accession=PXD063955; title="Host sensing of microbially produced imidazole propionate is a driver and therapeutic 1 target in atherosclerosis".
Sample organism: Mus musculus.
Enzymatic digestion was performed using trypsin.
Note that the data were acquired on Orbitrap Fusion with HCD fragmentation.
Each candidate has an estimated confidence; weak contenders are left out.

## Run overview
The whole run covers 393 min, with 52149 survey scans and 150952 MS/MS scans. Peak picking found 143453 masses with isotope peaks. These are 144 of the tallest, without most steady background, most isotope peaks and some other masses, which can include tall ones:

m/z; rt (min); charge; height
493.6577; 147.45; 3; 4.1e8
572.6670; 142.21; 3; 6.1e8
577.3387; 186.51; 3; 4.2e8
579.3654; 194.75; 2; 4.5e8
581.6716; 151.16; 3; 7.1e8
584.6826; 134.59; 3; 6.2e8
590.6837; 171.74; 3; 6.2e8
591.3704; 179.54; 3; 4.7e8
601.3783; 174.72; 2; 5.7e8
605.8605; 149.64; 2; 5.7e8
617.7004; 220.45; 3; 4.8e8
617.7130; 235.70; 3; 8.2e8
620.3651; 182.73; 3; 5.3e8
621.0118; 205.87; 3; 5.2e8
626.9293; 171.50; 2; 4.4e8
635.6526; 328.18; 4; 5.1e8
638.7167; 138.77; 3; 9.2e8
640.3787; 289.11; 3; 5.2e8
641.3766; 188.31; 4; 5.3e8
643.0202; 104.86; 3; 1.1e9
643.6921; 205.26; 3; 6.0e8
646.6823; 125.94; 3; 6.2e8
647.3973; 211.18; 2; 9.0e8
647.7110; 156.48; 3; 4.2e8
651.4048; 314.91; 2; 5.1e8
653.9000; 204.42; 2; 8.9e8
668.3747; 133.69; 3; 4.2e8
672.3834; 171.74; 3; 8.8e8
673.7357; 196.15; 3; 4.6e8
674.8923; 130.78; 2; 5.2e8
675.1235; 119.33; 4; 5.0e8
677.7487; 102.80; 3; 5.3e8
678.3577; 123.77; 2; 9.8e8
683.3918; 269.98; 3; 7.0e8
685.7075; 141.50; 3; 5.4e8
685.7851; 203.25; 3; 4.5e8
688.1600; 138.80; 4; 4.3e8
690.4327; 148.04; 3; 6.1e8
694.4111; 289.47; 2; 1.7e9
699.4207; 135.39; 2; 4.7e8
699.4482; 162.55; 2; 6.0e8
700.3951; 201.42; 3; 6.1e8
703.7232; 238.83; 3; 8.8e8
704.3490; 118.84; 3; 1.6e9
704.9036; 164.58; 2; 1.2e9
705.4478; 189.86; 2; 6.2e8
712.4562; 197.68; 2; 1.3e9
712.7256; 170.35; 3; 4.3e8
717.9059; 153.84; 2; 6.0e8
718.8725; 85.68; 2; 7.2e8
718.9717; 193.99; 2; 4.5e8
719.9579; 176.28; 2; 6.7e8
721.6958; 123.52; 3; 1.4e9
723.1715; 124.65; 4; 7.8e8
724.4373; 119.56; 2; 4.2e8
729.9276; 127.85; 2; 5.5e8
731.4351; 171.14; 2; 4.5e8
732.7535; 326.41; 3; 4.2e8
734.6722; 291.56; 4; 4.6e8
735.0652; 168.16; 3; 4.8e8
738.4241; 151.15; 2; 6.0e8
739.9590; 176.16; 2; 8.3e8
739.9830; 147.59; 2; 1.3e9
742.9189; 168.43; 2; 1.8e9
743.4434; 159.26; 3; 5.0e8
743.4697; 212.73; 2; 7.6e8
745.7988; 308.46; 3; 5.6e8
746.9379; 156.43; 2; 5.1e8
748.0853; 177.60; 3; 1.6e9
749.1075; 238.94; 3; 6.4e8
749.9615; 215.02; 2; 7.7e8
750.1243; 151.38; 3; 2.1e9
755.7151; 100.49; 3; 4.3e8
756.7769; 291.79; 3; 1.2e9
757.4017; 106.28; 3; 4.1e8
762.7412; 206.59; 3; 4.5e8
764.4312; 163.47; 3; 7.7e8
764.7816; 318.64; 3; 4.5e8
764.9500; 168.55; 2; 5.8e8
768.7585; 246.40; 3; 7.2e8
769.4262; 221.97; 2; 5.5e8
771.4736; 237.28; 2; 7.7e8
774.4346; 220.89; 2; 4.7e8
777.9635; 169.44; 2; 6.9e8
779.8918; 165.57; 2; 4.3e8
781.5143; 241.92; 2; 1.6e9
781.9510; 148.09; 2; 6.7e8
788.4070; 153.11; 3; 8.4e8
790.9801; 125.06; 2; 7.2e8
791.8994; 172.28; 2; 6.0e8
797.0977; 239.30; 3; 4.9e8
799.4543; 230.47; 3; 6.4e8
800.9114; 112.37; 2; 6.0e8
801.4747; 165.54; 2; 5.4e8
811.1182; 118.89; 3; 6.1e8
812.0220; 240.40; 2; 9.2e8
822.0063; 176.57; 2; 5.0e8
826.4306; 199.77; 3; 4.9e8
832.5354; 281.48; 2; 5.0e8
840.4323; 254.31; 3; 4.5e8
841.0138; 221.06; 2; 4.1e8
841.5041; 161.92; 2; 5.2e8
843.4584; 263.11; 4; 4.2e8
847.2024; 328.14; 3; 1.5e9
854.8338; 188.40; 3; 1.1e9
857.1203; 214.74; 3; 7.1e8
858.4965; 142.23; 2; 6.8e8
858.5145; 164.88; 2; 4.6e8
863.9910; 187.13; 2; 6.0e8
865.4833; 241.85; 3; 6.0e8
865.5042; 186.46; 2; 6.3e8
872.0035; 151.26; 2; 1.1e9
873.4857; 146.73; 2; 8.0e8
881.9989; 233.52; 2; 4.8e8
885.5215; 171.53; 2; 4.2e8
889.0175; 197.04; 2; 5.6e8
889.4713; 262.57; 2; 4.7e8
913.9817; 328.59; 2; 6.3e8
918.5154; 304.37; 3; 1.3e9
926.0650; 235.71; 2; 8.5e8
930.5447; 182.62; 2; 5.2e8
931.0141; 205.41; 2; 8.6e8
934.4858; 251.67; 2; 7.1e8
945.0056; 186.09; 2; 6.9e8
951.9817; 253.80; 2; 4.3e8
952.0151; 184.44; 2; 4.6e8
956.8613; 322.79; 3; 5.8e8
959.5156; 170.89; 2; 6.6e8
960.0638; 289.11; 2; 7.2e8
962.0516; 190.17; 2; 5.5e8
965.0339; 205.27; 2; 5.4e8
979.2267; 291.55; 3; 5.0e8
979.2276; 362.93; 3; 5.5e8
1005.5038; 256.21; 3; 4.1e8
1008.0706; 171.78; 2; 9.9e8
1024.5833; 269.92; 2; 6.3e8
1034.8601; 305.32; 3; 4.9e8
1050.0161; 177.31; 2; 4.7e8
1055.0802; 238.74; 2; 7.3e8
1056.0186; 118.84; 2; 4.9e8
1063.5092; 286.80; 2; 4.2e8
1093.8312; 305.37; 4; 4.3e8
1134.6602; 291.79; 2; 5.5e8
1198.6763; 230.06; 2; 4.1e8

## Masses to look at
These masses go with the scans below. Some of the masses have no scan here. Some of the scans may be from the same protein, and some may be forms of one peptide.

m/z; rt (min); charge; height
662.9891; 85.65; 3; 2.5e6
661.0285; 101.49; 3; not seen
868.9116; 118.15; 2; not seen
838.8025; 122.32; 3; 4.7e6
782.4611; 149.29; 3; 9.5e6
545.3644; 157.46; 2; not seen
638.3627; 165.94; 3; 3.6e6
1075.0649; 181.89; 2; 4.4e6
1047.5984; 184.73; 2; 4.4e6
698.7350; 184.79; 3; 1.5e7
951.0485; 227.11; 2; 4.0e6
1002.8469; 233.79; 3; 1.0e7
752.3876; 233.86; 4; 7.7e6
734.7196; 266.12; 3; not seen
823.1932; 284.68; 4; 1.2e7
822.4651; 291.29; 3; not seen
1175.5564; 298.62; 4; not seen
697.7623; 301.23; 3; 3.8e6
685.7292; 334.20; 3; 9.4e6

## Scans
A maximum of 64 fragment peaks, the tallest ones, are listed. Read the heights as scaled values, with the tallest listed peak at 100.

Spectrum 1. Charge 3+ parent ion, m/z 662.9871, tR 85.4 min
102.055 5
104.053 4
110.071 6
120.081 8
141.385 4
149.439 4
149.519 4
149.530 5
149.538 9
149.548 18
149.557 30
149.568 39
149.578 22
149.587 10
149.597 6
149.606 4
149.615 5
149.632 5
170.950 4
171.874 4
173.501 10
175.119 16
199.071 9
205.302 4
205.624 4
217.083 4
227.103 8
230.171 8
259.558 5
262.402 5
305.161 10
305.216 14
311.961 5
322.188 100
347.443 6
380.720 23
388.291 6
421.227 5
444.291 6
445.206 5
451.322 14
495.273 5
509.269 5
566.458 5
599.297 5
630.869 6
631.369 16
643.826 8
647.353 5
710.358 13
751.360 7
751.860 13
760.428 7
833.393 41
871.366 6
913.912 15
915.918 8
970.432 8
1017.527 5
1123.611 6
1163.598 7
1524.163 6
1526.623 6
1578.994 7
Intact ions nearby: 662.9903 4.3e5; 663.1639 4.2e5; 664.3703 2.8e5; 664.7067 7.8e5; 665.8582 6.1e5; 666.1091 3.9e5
What each peak is:
E immonium: 102.055
M immonium: 104.053
F immonium: 120.081
y1+: 175.119
y2-NH3+: 305.161
cleaved tag: 305.216
y2+: 322.188
b4++: 380.720
b6++: 509.269
b10++: 710.358
b4+: 760.428
b12++: 833.393
y7+: 871.366
y8+: 970.432
b6+: 1017.527
Interpretation: [TMTpro]-RPSDQEVSESMDFR (99%)
Source protein: Proto-oncogene c-Rel (Rel, P15307)

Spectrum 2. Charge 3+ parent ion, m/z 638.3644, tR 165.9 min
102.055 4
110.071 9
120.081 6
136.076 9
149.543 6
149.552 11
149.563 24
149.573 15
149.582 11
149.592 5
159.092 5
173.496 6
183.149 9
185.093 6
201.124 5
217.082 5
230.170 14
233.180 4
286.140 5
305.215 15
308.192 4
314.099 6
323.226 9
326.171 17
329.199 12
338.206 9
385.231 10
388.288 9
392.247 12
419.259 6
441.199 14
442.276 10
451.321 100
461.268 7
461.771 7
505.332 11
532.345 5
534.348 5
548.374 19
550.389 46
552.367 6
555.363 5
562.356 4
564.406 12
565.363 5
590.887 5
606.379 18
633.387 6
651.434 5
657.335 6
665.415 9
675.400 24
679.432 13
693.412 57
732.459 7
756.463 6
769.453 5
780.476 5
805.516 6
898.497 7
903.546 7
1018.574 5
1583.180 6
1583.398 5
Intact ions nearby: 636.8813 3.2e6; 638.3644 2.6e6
What each peak is:
E immonium: 102.055
internal-SP: 185.093
internal-DT: 217.082
internal-TSP: 286.140
cleaved tag: 305.215
internal-PLD: 326.171
b1+: 392.247
internal-PLDD: 441.199
y1+: 451.321
b2+: 505.332
y2+: 550.389
b3+: 606.379
a4+: 665.415
b4-H2O+: 675.400
y3+: 679.432
b4+: 693.412
y4+: 780.476
b6+: 903.546
b7+: 1018.574
Interpretation: [TMTpro]-SLTSPLDDTEVK[TMTpro] (99%)
Source protein: Vesicle-associated membrane protein-associated protein B (Vapb, Q9QY76)

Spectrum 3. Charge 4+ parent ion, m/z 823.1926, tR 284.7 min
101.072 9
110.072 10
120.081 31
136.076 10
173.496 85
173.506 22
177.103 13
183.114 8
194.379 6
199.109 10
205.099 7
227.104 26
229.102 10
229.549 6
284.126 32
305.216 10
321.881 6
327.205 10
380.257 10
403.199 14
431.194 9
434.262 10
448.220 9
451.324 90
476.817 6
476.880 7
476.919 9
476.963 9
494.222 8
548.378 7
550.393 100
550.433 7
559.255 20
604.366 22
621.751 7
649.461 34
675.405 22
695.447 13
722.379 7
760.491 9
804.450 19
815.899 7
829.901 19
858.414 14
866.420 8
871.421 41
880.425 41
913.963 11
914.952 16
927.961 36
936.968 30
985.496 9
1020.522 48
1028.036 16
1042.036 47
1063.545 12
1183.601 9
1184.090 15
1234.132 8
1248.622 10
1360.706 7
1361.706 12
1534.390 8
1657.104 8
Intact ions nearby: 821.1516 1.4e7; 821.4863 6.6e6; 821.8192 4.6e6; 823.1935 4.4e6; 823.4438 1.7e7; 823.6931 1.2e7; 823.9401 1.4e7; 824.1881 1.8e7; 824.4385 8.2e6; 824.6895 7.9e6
What each peak is:
Q immonium: 101.072
H immonium: 110.072
F immonium: 120.081
internal-GF-CO: 177.103
internal-EP-CO: 199.109
internal-GF: 205.099
internal-EP: 227.104
internal-PM: 229.102
internal-PEG: 284.126
cleaved tag: 305.216
internal-QVV: 327.205
internal-PEGF: 431.194
b1+: 434.262
y1+: 451.324
y2+: 550.393
internal-PEGFQ: 559.255
b3+: 604.366
y3+: 649.461
b4+: 675.405
y4-NH3+: 760.491
b5+: 804.450
b12++: 829.901
b13-H2O++: 871.421
b13++: 880.425
b14-H2O++: 927.961
b14++: 936.968
b15++: 985.496
b7+: 1020.522
b16++: 1042.036
b19++: 1183.601
b9+: 1248.622
b10+: 1361.706
Interpretation: [TMTpro]-EGLAESEPMIC[Carbamidomethyl]HTLPLPEGFQVVK[TMTpro] (99%)
Source protein: Transcriptional repressor CTCF (Ctcf, Q61164)

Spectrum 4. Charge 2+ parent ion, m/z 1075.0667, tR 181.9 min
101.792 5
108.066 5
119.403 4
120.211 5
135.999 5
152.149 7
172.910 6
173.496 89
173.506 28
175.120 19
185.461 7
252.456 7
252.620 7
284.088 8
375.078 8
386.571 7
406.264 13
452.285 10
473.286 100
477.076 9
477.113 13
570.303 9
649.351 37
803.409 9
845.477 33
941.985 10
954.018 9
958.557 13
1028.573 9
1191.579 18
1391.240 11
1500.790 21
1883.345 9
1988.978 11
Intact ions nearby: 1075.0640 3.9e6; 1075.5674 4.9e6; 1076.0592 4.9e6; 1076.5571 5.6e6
What each peak is:
y1+: 175.120
b1+: 406.264
y4+: 473.286
b3+: 649.351
y7+: 803.409
b5+: 845.477
b6+: 958.557
y11+: 1191.579
y14+: 1500.790
Interpretation: [TMTpro]-TENPVIMGLSSQN[Deamidated]GQLR (85%)
Source protein: Probable ATP-dependent RNA helicase DDX6 (Ddx6, P54823)

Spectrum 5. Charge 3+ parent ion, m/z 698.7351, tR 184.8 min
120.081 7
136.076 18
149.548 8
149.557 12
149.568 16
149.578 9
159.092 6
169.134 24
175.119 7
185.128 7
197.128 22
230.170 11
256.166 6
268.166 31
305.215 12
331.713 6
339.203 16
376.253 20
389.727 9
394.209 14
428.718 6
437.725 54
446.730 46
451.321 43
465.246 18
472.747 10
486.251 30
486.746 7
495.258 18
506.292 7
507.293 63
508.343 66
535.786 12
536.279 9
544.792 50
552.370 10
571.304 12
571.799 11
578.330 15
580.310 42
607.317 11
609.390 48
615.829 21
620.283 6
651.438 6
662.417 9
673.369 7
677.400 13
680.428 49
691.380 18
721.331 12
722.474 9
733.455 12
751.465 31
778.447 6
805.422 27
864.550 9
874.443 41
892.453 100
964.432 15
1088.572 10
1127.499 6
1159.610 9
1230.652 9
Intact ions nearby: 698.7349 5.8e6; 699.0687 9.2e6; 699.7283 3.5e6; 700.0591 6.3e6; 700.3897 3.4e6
What each peak is:
internal-PV-CO: 169.134
internal-AL: 185.128
internal-PV: 197.128
internal-AAL: 256.166
internal-PVA: 268.166
cleaved tag: 305.215
y4-H2O++: 331.713
internal-PVAA: 339.203
b1+: 376.253
y1+: 451.321
b2+: 507.293
y2+: 508.343
y3+: 609.390
y4-H2O+: 662.417
b4-H2O+: 673.369
y4+: 680.428
b4+: 691.380
y5-H2O+: 733.455
y5+: 751.465
b5+: 805.422
y6+: 864.550
b6-H2O+: 874.443
b6+: 892.453
b8+: 1088.572
b9+: 1159.610
b10+: 1230.652
Interpretation: [TMTpro]-AMPSNSPVAALAATGK[TMTpro] (99%)
Source protein: Vesicle-associated membrane protein-associated protein B (Vapb, Q9QY76)

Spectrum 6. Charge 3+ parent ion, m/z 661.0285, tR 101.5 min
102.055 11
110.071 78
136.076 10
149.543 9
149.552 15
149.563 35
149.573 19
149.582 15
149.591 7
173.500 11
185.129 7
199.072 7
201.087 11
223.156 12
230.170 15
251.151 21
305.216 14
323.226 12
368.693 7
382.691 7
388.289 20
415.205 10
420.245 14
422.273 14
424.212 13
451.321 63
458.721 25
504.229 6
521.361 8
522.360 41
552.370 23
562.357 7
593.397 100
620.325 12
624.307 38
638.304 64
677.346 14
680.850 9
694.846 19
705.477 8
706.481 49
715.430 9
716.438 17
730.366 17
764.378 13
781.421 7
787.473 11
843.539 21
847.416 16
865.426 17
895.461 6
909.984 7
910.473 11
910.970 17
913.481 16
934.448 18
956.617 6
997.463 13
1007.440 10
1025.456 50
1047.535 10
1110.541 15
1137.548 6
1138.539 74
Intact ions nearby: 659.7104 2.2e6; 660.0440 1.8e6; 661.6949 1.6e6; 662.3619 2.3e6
What each peak is:
E immonium: 102.055
H immonium: 110.071
internal-LA: 185.129
internal-AE: 201.087
internal-LH-CO: 223.156
internal-LH: 251.151
cleaved tag: 305.216
b1+: 420.245
y5++: 422.273
y1+: 451.321
y2+: 522.360
y3+: 593.397
b3+: 620.325
b9++: 638.304
b4+: 677.346
b10++: 694.846
y4+: 706.481
b11++: 730.366
b5+: 764.378
y12++: 781.421
y5+: 843.539
b6-H2O+: 847.416
b6+: 865.426
y6+: 956.617
a7+: 997.463
b7-H2O+: 1007.440
b7+: 1025.456
a8+: 1110.541
b8+: 1138.539
Interpretation: [TMTpro]-DAEGSTC[Carbamidomethyl]LHLAAK[TMTpro] (99%)
Source protein: Histone-lysine N-methyltransferase EHMT1 (Ehmt1, Q5DW34)

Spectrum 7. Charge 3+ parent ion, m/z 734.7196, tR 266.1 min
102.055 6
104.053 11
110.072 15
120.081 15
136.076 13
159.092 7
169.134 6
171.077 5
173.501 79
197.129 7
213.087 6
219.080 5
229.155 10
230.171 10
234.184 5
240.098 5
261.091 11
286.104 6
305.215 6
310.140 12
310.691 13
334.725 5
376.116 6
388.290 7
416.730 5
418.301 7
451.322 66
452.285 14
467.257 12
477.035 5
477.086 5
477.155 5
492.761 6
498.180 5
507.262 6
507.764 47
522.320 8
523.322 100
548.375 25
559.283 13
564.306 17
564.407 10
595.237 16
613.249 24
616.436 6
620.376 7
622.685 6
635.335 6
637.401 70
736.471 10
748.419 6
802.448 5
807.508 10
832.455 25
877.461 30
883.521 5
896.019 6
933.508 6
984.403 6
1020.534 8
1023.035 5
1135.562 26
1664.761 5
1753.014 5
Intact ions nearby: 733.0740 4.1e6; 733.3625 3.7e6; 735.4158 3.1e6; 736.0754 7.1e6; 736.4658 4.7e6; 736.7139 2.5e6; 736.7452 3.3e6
What each peak is:
E immonium: 102.055
M immonium: 104.053
F immonium: 120.081
W immonium: 159.092
internal-PD: 213.087
internal-ME: 261.091
cleaved tag: 305.215
internal-PPD: 310.140
y2-NH3++: 310.691
internal-DME: 376.116
y1+: 451.322
b1+: 452.285
b2+: 523.322
internal-PPDTSD: 613.249
b3+: 620.376
y8++: 635.335
y2+: 637.401
y3+: 736.471
y4+: 807.508
b5+: 832.455
b6+: 933.508
b7+: 1020.534
b8+: 1135.562
Interpretation: [TMTpro]-FAPPDTSDMEAVWK[TMTpro] (99%)
Source protein: Vesicle-associated membrane protein-associated protein B (Vapb, Q9QY76)

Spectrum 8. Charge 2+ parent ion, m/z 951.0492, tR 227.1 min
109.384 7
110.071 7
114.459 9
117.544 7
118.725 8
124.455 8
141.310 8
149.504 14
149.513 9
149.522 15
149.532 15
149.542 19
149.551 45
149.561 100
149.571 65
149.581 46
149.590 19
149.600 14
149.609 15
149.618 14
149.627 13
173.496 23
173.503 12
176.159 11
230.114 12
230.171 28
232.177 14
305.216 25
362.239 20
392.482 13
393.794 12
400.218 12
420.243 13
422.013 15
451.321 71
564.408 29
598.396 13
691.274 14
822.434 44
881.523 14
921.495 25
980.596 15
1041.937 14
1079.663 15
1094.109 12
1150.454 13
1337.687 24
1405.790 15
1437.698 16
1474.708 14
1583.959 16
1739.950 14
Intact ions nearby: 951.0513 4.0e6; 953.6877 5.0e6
What each peak is:
cleaved tag: 305.216
b1+: 362.239
y1+: 451.321
y2+: 564.408
b5+: 822.434
y5+: 881.523
b6+: 921.495
y6+: 980.596
y7+: 1079.663
b10+: 1337.687
Interpretation: [TMTpro]-GPFTDVVTTN[Deamidated]LK[TMTpro] (95%)
Source protein: Vesicle-associated membrane protein-associated protein B (Vapb, Q9QY76) (or a close relative)

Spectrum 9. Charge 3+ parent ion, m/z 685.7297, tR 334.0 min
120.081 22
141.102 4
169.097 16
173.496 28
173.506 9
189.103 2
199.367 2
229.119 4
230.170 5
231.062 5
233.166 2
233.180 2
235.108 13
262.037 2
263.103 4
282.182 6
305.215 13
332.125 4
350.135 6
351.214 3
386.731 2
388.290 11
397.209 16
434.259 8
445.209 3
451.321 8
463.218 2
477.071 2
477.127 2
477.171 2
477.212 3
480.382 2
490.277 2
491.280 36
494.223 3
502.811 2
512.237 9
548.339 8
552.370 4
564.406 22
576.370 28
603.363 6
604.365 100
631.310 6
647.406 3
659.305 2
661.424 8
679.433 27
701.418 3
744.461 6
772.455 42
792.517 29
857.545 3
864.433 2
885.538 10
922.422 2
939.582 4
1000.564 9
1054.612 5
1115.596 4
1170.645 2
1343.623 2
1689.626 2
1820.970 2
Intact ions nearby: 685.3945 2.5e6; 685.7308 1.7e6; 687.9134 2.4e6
What each peak is: none made
Interpretation: not identified

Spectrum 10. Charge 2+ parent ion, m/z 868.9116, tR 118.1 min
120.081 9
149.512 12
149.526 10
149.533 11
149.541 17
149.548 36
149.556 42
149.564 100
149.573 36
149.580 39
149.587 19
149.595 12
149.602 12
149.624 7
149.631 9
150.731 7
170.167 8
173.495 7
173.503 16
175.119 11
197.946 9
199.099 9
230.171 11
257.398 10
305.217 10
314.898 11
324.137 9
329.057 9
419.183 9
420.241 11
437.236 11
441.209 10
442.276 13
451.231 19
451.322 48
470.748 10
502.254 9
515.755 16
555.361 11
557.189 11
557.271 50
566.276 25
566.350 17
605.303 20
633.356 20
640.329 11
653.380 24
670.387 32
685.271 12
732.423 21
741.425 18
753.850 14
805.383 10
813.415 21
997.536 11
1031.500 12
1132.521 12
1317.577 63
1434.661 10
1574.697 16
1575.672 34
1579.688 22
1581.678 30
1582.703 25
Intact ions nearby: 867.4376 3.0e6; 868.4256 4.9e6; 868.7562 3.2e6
What each peak is:
F immonium: 120.081
y1+: 175.119
cleaved tag: 305.217
b1+: 420.241
y4-NH3+: 441.209
y5+: 605.303
b3+: 640.329
y7+: 805.383
b7+: 1132.521
y11+: 1317.577
Interpretation: [TMTpro]-DGYYEAEFGPER (90%)
Source protein: Proto-oncogene c-Rel (Rel, P15307)
Probable co-eluting peptide: [TMTpro]-HLDAC[Carbamidomethyl]ETMGNATAIC[Carbamidomethyl]SDK[TMTpro] (3+), giving y1+ 451.322, b2+ 555.361, y2+ 566.350, y3+ 653.380, b3+ 670.387, b4+ 741.425, y4+ 813.415, y6+ 997.536

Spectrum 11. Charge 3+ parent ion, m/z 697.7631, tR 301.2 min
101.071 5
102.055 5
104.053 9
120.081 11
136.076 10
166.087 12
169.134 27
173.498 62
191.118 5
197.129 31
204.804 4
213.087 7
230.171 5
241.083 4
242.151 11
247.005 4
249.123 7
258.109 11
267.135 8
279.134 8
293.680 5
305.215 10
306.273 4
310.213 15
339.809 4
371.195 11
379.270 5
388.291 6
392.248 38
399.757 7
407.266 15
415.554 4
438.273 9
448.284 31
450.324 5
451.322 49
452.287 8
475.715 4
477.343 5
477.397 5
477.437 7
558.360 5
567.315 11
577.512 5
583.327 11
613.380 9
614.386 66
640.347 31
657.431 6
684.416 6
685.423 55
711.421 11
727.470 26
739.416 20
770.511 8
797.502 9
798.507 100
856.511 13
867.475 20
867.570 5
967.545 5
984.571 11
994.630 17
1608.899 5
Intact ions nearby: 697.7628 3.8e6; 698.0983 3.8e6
What each peak is:
Q immonium: 101.071
E immonium: 102.055
Y immonium: 136.076
internal-PV-CO: 169.134
internal-PV: 197.129
internal-LQ: 242.151
internal-QE: 258.109
cleaved tag: 305.215
internal-PVI: 310.213
internal-LQE: 371.195
b1+: 392.248
internal-PPVI: 407.266
internal-PVLQ: 438.273
y1+: 451.322
a3+: 558.360
internal-PVLQE: 567.315
y2+: 614.386
a4+: 657.431
b4+: 685.423
y3+: 727.470
a5+: 770.511
b5+: 798.507
y4+: 856.511
y5-NH3+: 967.545
y5+: 984.571
b7+: 994.630
Interpretation: [TMTpro]-SPPVIPVLQEIYK[TMTpro] (99%)
Source protein: Terminal uridylyltransferase 7 (Tut7, Q5BLK4)

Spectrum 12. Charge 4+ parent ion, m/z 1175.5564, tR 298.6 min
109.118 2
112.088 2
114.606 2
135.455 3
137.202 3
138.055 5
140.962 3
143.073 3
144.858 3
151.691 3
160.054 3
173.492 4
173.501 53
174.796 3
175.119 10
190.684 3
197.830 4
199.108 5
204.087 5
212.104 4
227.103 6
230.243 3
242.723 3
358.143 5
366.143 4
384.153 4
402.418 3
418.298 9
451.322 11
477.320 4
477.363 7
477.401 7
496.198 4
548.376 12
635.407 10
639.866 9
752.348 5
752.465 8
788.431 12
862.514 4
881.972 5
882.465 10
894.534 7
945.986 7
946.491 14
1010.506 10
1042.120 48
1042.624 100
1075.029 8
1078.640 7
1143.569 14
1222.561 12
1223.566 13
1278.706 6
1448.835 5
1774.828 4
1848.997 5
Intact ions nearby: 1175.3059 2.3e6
What each peak is:
R-NH3 immonium: 112.088
y1+: 175.119
b6++: 639.866
y6+: 752.348
b9++: 788.431
b12++: 945.986
b12++ 13C: 946.491
b13++: 1010.506
b14++: 1075.029
b4+: 1078.640
y10+: 1222.561
y10+ 13C: 1223.566
Interpretation: [TMTpro]-K[TMTpro]EPDAEPAEGEEEEAQAATTDAPN[Deamidated]GDLTPEMILSMMDR as its M+1 isotope (40%); [TMTpro]-K[TMTpro]EPDAEPAEGEEEEAQAATTDAPNGDLTPEMILSMMDR as its M+2 isotope (20%)
Either deamidation, or the instrument picked a heavier isotope.
Source protein: Transcriptional repressor CTCF (Ctcf, Q61164), if the peptide is right

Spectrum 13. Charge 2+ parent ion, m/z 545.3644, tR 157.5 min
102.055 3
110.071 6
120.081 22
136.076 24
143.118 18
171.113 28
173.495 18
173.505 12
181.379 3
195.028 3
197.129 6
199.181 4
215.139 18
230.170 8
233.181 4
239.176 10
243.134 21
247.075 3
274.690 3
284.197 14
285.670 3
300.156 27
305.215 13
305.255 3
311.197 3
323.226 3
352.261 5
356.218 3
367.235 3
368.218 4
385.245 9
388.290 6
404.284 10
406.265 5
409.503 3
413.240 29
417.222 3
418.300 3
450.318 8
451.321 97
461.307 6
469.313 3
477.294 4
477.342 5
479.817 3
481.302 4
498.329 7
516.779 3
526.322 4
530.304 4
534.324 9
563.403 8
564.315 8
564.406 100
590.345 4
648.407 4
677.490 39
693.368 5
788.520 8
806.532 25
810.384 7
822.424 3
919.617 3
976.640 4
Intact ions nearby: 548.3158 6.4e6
What each peak is:
internal-LG-CO: 143.118
internal-LG: 171.113
a2+: 215.139
b2+: 243.134
internal-LGI: 284.197
cleaved tag: 305.215
b3+: 356.218
a4+: 385.245
b4+: 413.240
y1+: 451.321
a5+: 498.329
b5+: 526.322
y2+: 564.406
y3+: 677.490
Interpretation: [Acetyl]-TVLGILK[TMTpro] (99%)
Source protein: PAT complex subunit Asterix (Wdr83os, Q3UI07)

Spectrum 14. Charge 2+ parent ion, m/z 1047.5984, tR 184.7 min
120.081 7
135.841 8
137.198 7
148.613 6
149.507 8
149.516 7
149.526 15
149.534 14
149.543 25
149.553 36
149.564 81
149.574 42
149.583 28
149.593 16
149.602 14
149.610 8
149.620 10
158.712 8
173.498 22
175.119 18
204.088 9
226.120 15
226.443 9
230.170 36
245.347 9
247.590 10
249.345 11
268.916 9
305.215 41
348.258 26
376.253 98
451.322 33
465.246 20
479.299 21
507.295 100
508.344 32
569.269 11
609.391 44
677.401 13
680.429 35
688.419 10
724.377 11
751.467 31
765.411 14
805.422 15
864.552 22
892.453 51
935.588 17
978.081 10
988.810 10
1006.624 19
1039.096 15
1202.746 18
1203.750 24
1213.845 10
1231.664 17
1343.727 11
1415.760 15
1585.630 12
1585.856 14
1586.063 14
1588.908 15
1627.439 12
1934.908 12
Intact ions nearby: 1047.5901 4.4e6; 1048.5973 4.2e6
The same neutral mass as scan 5, at another charge and at about the same time. The peaks in common include scan 5's b5+, b6+, y1+, y2+, y3+, y4+, y5+ and y6+.
What each peak is:
cleaved tag: 305.215
a1+: 348.258
b1+: 376.253
y1+: 451.322
a2+: 479.299
b2+: 507.295
y2+: 508.344
y3+: 609.391
y4+: 680.429
y5+: 751.467
b5+: 805.422
y6+: 864.552
b6+: 892.453
y7+: 935.588
y8+: 1006.624
precursor-NH3++: 1039.096
y10+: 1202.746
y10+ 13C: 1203.750
b11+: 1343.727
Interpretation: [TMTpro]-AMPSNSPVAALAATGK[TMTpro] (99%)
Source protein: Vesicle-associated membrane protein-associated protein B (Vapb, Q9QY76)

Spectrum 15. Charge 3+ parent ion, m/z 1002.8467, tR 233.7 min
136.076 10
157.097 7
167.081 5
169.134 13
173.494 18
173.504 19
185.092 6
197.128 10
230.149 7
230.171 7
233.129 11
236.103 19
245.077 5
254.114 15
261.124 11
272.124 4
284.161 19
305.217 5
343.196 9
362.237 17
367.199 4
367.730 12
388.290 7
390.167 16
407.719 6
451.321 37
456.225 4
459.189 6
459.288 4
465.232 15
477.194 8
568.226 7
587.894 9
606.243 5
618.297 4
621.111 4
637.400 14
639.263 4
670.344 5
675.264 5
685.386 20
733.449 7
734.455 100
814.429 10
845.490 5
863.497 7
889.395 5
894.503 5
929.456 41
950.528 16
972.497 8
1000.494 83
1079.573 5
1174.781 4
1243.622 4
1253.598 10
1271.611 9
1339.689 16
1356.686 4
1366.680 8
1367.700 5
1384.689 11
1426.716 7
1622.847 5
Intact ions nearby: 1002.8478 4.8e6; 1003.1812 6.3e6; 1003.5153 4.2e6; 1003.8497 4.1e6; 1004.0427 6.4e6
What each peak is:
Y immonium: 136.076
internal-PS-CO: 157.097
internal-PS-H2O: 167.081
internal-PV-CO: 169.134
internal-PS: 185.092
internal-PV: 197.128
internal-PY-CO: 233.129
internal-ED: 245.077
internal-PSS-H2O: 254.114
internal-PY: 261.124
internal-PSS: 272.124
internal-PVS: 284.161
cleaved tag: 305.217
b1+: 362.237
y3++: 367.730
internal-PYE: 390.167
y1+: 451.321
b2+: 459.288
internal-PPEED: 568.226
internal-PYESE: 606.243
y2+: 637.400
internal-PPEEDA: 639.263
y8++: 670.344
b4+: 685.386
y3+: 734.455
b5+: 814.429
y4-H2O+: 845.490
y4+: 863.497
b6+: 929.456
y5+: 950.528
a7+: 972.497
b7+: 1000.494
y6+: 1079.573
a10+: 1243.622
b10-H2O+: 1253.598
b10+: 1271.611
y8+: 1339.689
b11-H2O+: 1366.680
b11+: 1384.689
y9+: 1426.716
y11+: 1622.847
Interpretation: [TMTpro]-GPPEEDAPSSLPVSPYESEPWK[TMTpro] (99%)
Source protein: Small ribosomal subunit protein mS40 (Mrps18b, Q99N84)

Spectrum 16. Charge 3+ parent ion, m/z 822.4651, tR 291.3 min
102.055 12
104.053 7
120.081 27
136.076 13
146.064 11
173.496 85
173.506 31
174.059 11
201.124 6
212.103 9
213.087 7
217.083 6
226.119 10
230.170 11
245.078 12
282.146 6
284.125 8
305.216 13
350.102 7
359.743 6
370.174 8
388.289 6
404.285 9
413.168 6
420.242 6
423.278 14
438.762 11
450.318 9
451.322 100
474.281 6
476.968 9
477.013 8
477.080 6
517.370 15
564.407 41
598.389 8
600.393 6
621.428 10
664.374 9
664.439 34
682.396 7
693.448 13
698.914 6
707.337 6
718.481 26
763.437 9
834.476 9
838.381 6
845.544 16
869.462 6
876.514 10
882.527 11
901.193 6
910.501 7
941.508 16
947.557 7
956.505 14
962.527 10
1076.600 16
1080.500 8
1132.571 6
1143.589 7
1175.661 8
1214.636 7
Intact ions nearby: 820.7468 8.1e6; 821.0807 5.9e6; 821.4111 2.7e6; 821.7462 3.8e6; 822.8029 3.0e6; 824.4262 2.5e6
What each peak is:
E immonium: 102.055
F immonium: 120.081
internal-PDA: 284.125
cleaved tag: 305.216
y4++: 359.743
internal-TNPG: 370.174
b1+: 404.285
internal-PDAE: 413.168
y1+: 451.322
b2+: 517.370
y2+: 564.407
y3+: 621.428
b3+: 664.439
y4+: 718.481
b5+: 876.514
b6+: 947.557
b7+: 1076.600
b8+: 1175.661
Interpretation: [TMTpro]-VIFPDAEVEDITNPGLK[TMTpro] (99%)
Source protein: Mitochondrial tRNA methylthiotransferase CDK5RAP1 (Cdk5rap1, Q8BTW8)

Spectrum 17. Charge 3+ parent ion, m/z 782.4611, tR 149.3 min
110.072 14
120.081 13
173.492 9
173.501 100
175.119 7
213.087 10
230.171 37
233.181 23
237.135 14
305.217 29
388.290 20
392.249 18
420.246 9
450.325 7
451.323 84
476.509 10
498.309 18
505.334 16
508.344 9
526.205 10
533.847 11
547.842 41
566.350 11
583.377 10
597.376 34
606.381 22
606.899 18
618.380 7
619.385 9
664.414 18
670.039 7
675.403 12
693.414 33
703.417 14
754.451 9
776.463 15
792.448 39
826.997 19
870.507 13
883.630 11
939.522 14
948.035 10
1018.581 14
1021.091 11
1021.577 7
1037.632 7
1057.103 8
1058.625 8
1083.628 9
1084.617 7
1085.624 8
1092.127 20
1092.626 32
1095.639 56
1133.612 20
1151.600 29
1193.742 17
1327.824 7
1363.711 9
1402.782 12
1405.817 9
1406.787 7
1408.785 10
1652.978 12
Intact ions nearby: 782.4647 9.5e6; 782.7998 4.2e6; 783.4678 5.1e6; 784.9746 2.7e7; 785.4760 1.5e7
Against scan 2, this peptide measures about 432.29 Da heavier. Recurring here: that scan's b1+, b2+, b3+, b4+, b7+ and y1+.
What each peak is:
cleaved tag: 305.217
b1+: 392.249
y1+: 451.323
b2+: 505.334
b3+: 606.381
y5++: 606.899
y6++: 664.414
b4-H2O+: 675.403
b4+: 693.414
precursor-H2O+++: 776.463
y9++: 826.997
y10++: 870.507
y2+: 883.630
b12-NH3++: 939.522
b12++: 948.035
b7+: 1018.581
b8+: 1133.612
y6+: 1327.824
b10+: 1363.711
y9+: 1652.978
Interpretation: [TMTpro]-SLTSPLDDTEVK[TMTpro]K[TMTpro] (99%)
Source protein: Vesicle-associated membrane protein-associated protein B (Vapb, Q9QY76)

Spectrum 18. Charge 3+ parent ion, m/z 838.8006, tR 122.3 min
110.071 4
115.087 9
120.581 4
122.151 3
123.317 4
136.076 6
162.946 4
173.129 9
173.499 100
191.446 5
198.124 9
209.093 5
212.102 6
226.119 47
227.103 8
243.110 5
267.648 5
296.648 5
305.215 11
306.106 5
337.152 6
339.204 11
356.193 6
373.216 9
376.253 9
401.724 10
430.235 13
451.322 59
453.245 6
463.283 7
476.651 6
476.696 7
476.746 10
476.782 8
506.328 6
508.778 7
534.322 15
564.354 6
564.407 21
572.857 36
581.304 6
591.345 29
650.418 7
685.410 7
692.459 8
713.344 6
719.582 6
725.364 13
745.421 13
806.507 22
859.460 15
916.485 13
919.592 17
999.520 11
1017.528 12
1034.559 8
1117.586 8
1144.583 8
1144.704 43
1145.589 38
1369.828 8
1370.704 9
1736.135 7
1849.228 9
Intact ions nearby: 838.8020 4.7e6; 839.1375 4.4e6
What each peak is:
internal-QP-CO: 198.124
internal-GPG: 212.102
internal-QP: 226.119
internal-NQ: 243.110
cleaved tag: 305.215
internal-PQL: 339.204
internal-QLN: 356.193
b1+: 376.253
y1+: 451.322
internal-PQLN: 453.245
b2+: 463.283
a3+: 506.328
b3+: 534.322
y2+: 564.407
y7++: 572.857
internal-PQLNQ: 581.304
b4+: 591.345
y9++: 685.410
y3+: 692.459
b6+: 745.421
y4+: 806.507
b8+: 859.460
b9+: 916.485
y5+: 919.592
b10-H2O+: 999.520
b10+: 1017.528
y7+: 1144.704
b11+: 1145.589
y9+: 1369.828
b13+: 1370.704
Interpretation: [TMTpro]-ASAGPGGGGTQPQPQLNQLK[TMTpro] (99%)
Source protein: Probable ATP-dependent RNA helicase DDX6 (Ddx6, P54823)

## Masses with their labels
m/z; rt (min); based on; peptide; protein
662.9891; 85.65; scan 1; [TMTpro]-RPSDQEVSESMDFR; Rel
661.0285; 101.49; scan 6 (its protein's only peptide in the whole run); [TMTpro]-DAEGSTC[Carbamidomethyl]LHLAAK[TMTpro]; Ehmt1 (rests on one peptide)
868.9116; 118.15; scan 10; [TMTpro]-DGYYEAEFGPER; Rel
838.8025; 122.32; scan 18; [TMTpro]-ASAGPGGGGTQPQPQLNQLK[TMTpro]; Ddx6
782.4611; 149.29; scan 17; [TMTpro]-SLTSPLDDTEVK[TMTpro]K[TMTpro]; Vapb
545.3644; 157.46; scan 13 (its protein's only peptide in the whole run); [Acetyl]-TVLGILK[TMTpro]; Wdr83os (rests on one peptide)
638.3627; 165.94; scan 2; [TMTpro]-SLTSPLDDTEVK[TMTpro]; Vapb
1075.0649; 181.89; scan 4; [TMTpro]-TENPVIMGLSSQN[Deamidated]GQLR; Ddx6
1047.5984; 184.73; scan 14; [TMTpro]-AMPSNSPVAALAATGK[TMTpro]; Vapb
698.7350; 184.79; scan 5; [TMTpro]-AMPSNSPVAALAATGK[TMTpro]; Vapb
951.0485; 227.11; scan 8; [TMTpro]-GPFTDVVTTN[Deamidated]LK[TMTpro]; Vapb (or a close relative)
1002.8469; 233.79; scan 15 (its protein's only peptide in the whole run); [TMTpro]-GPPEEDAPSSLPVSPYESEPWK[TMTpro]; Mrps18b (rests on one peptide)
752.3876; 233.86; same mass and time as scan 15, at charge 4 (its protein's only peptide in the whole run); [TMTpro]-GPPEEDAPSSLPVSPYESEPWK[TMTpro]; Mrps18b (rests on one peptide)
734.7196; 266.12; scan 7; [TMTpro]-FAPPDTSDMEAVWK[TMTpro]; Vapb
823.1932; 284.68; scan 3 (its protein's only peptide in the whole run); [TMTpro]-EGLAESEPMIC[Carbamidomethyl]HTLPLPEGFQVVK[TMTpro]; Ctcf (rests on one peptide)
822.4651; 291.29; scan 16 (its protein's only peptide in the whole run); [TMTpro]-VIFPDAEVEDITNPGLK[TMTpro]; Cdk5rap1 (rests on one peptide)
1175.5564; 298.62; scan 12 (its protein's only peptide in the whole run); [TMTpro]-K[TMTpro]EPDAEPAEGEEEEAQAATTDAPN[Deamidated]GDLTPEMILSMMDR as its M+1 isotope (only a guess); Ctcf, if the peptide is right (rests on one peptide)
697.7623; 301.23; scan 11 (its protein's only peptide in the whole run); [TMTpro]-SPPVIPVLQEIYK[TMTpro]; Tut7 (rests on one peptide)
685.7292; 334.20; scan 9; unknown; -

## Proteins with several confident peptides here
- Scans 1 and 10: 2 peptides of Proto-oncogene c-Rel (Rel, P15307). These scans cover residues 86-97 and 265-278 of its 587 residues.
- Scans 2, 5, 7, 8, 14 and 17: 5 peptides of Vesicle-associated membrane protein-associated protein B (Vapb, Q9QY76). These scans cover residues 20-31, 94-107, 156-168 and 201-216 of its 243 residues. 1 of the peptides could also come from a close relative.
- Scans 4 and 18: 2 peptides of Probable ATP-dependent RNA helicase DDX6 (Ddx6, P54823). These scans cover residues 6-22 and 27-46 of its 483 residues.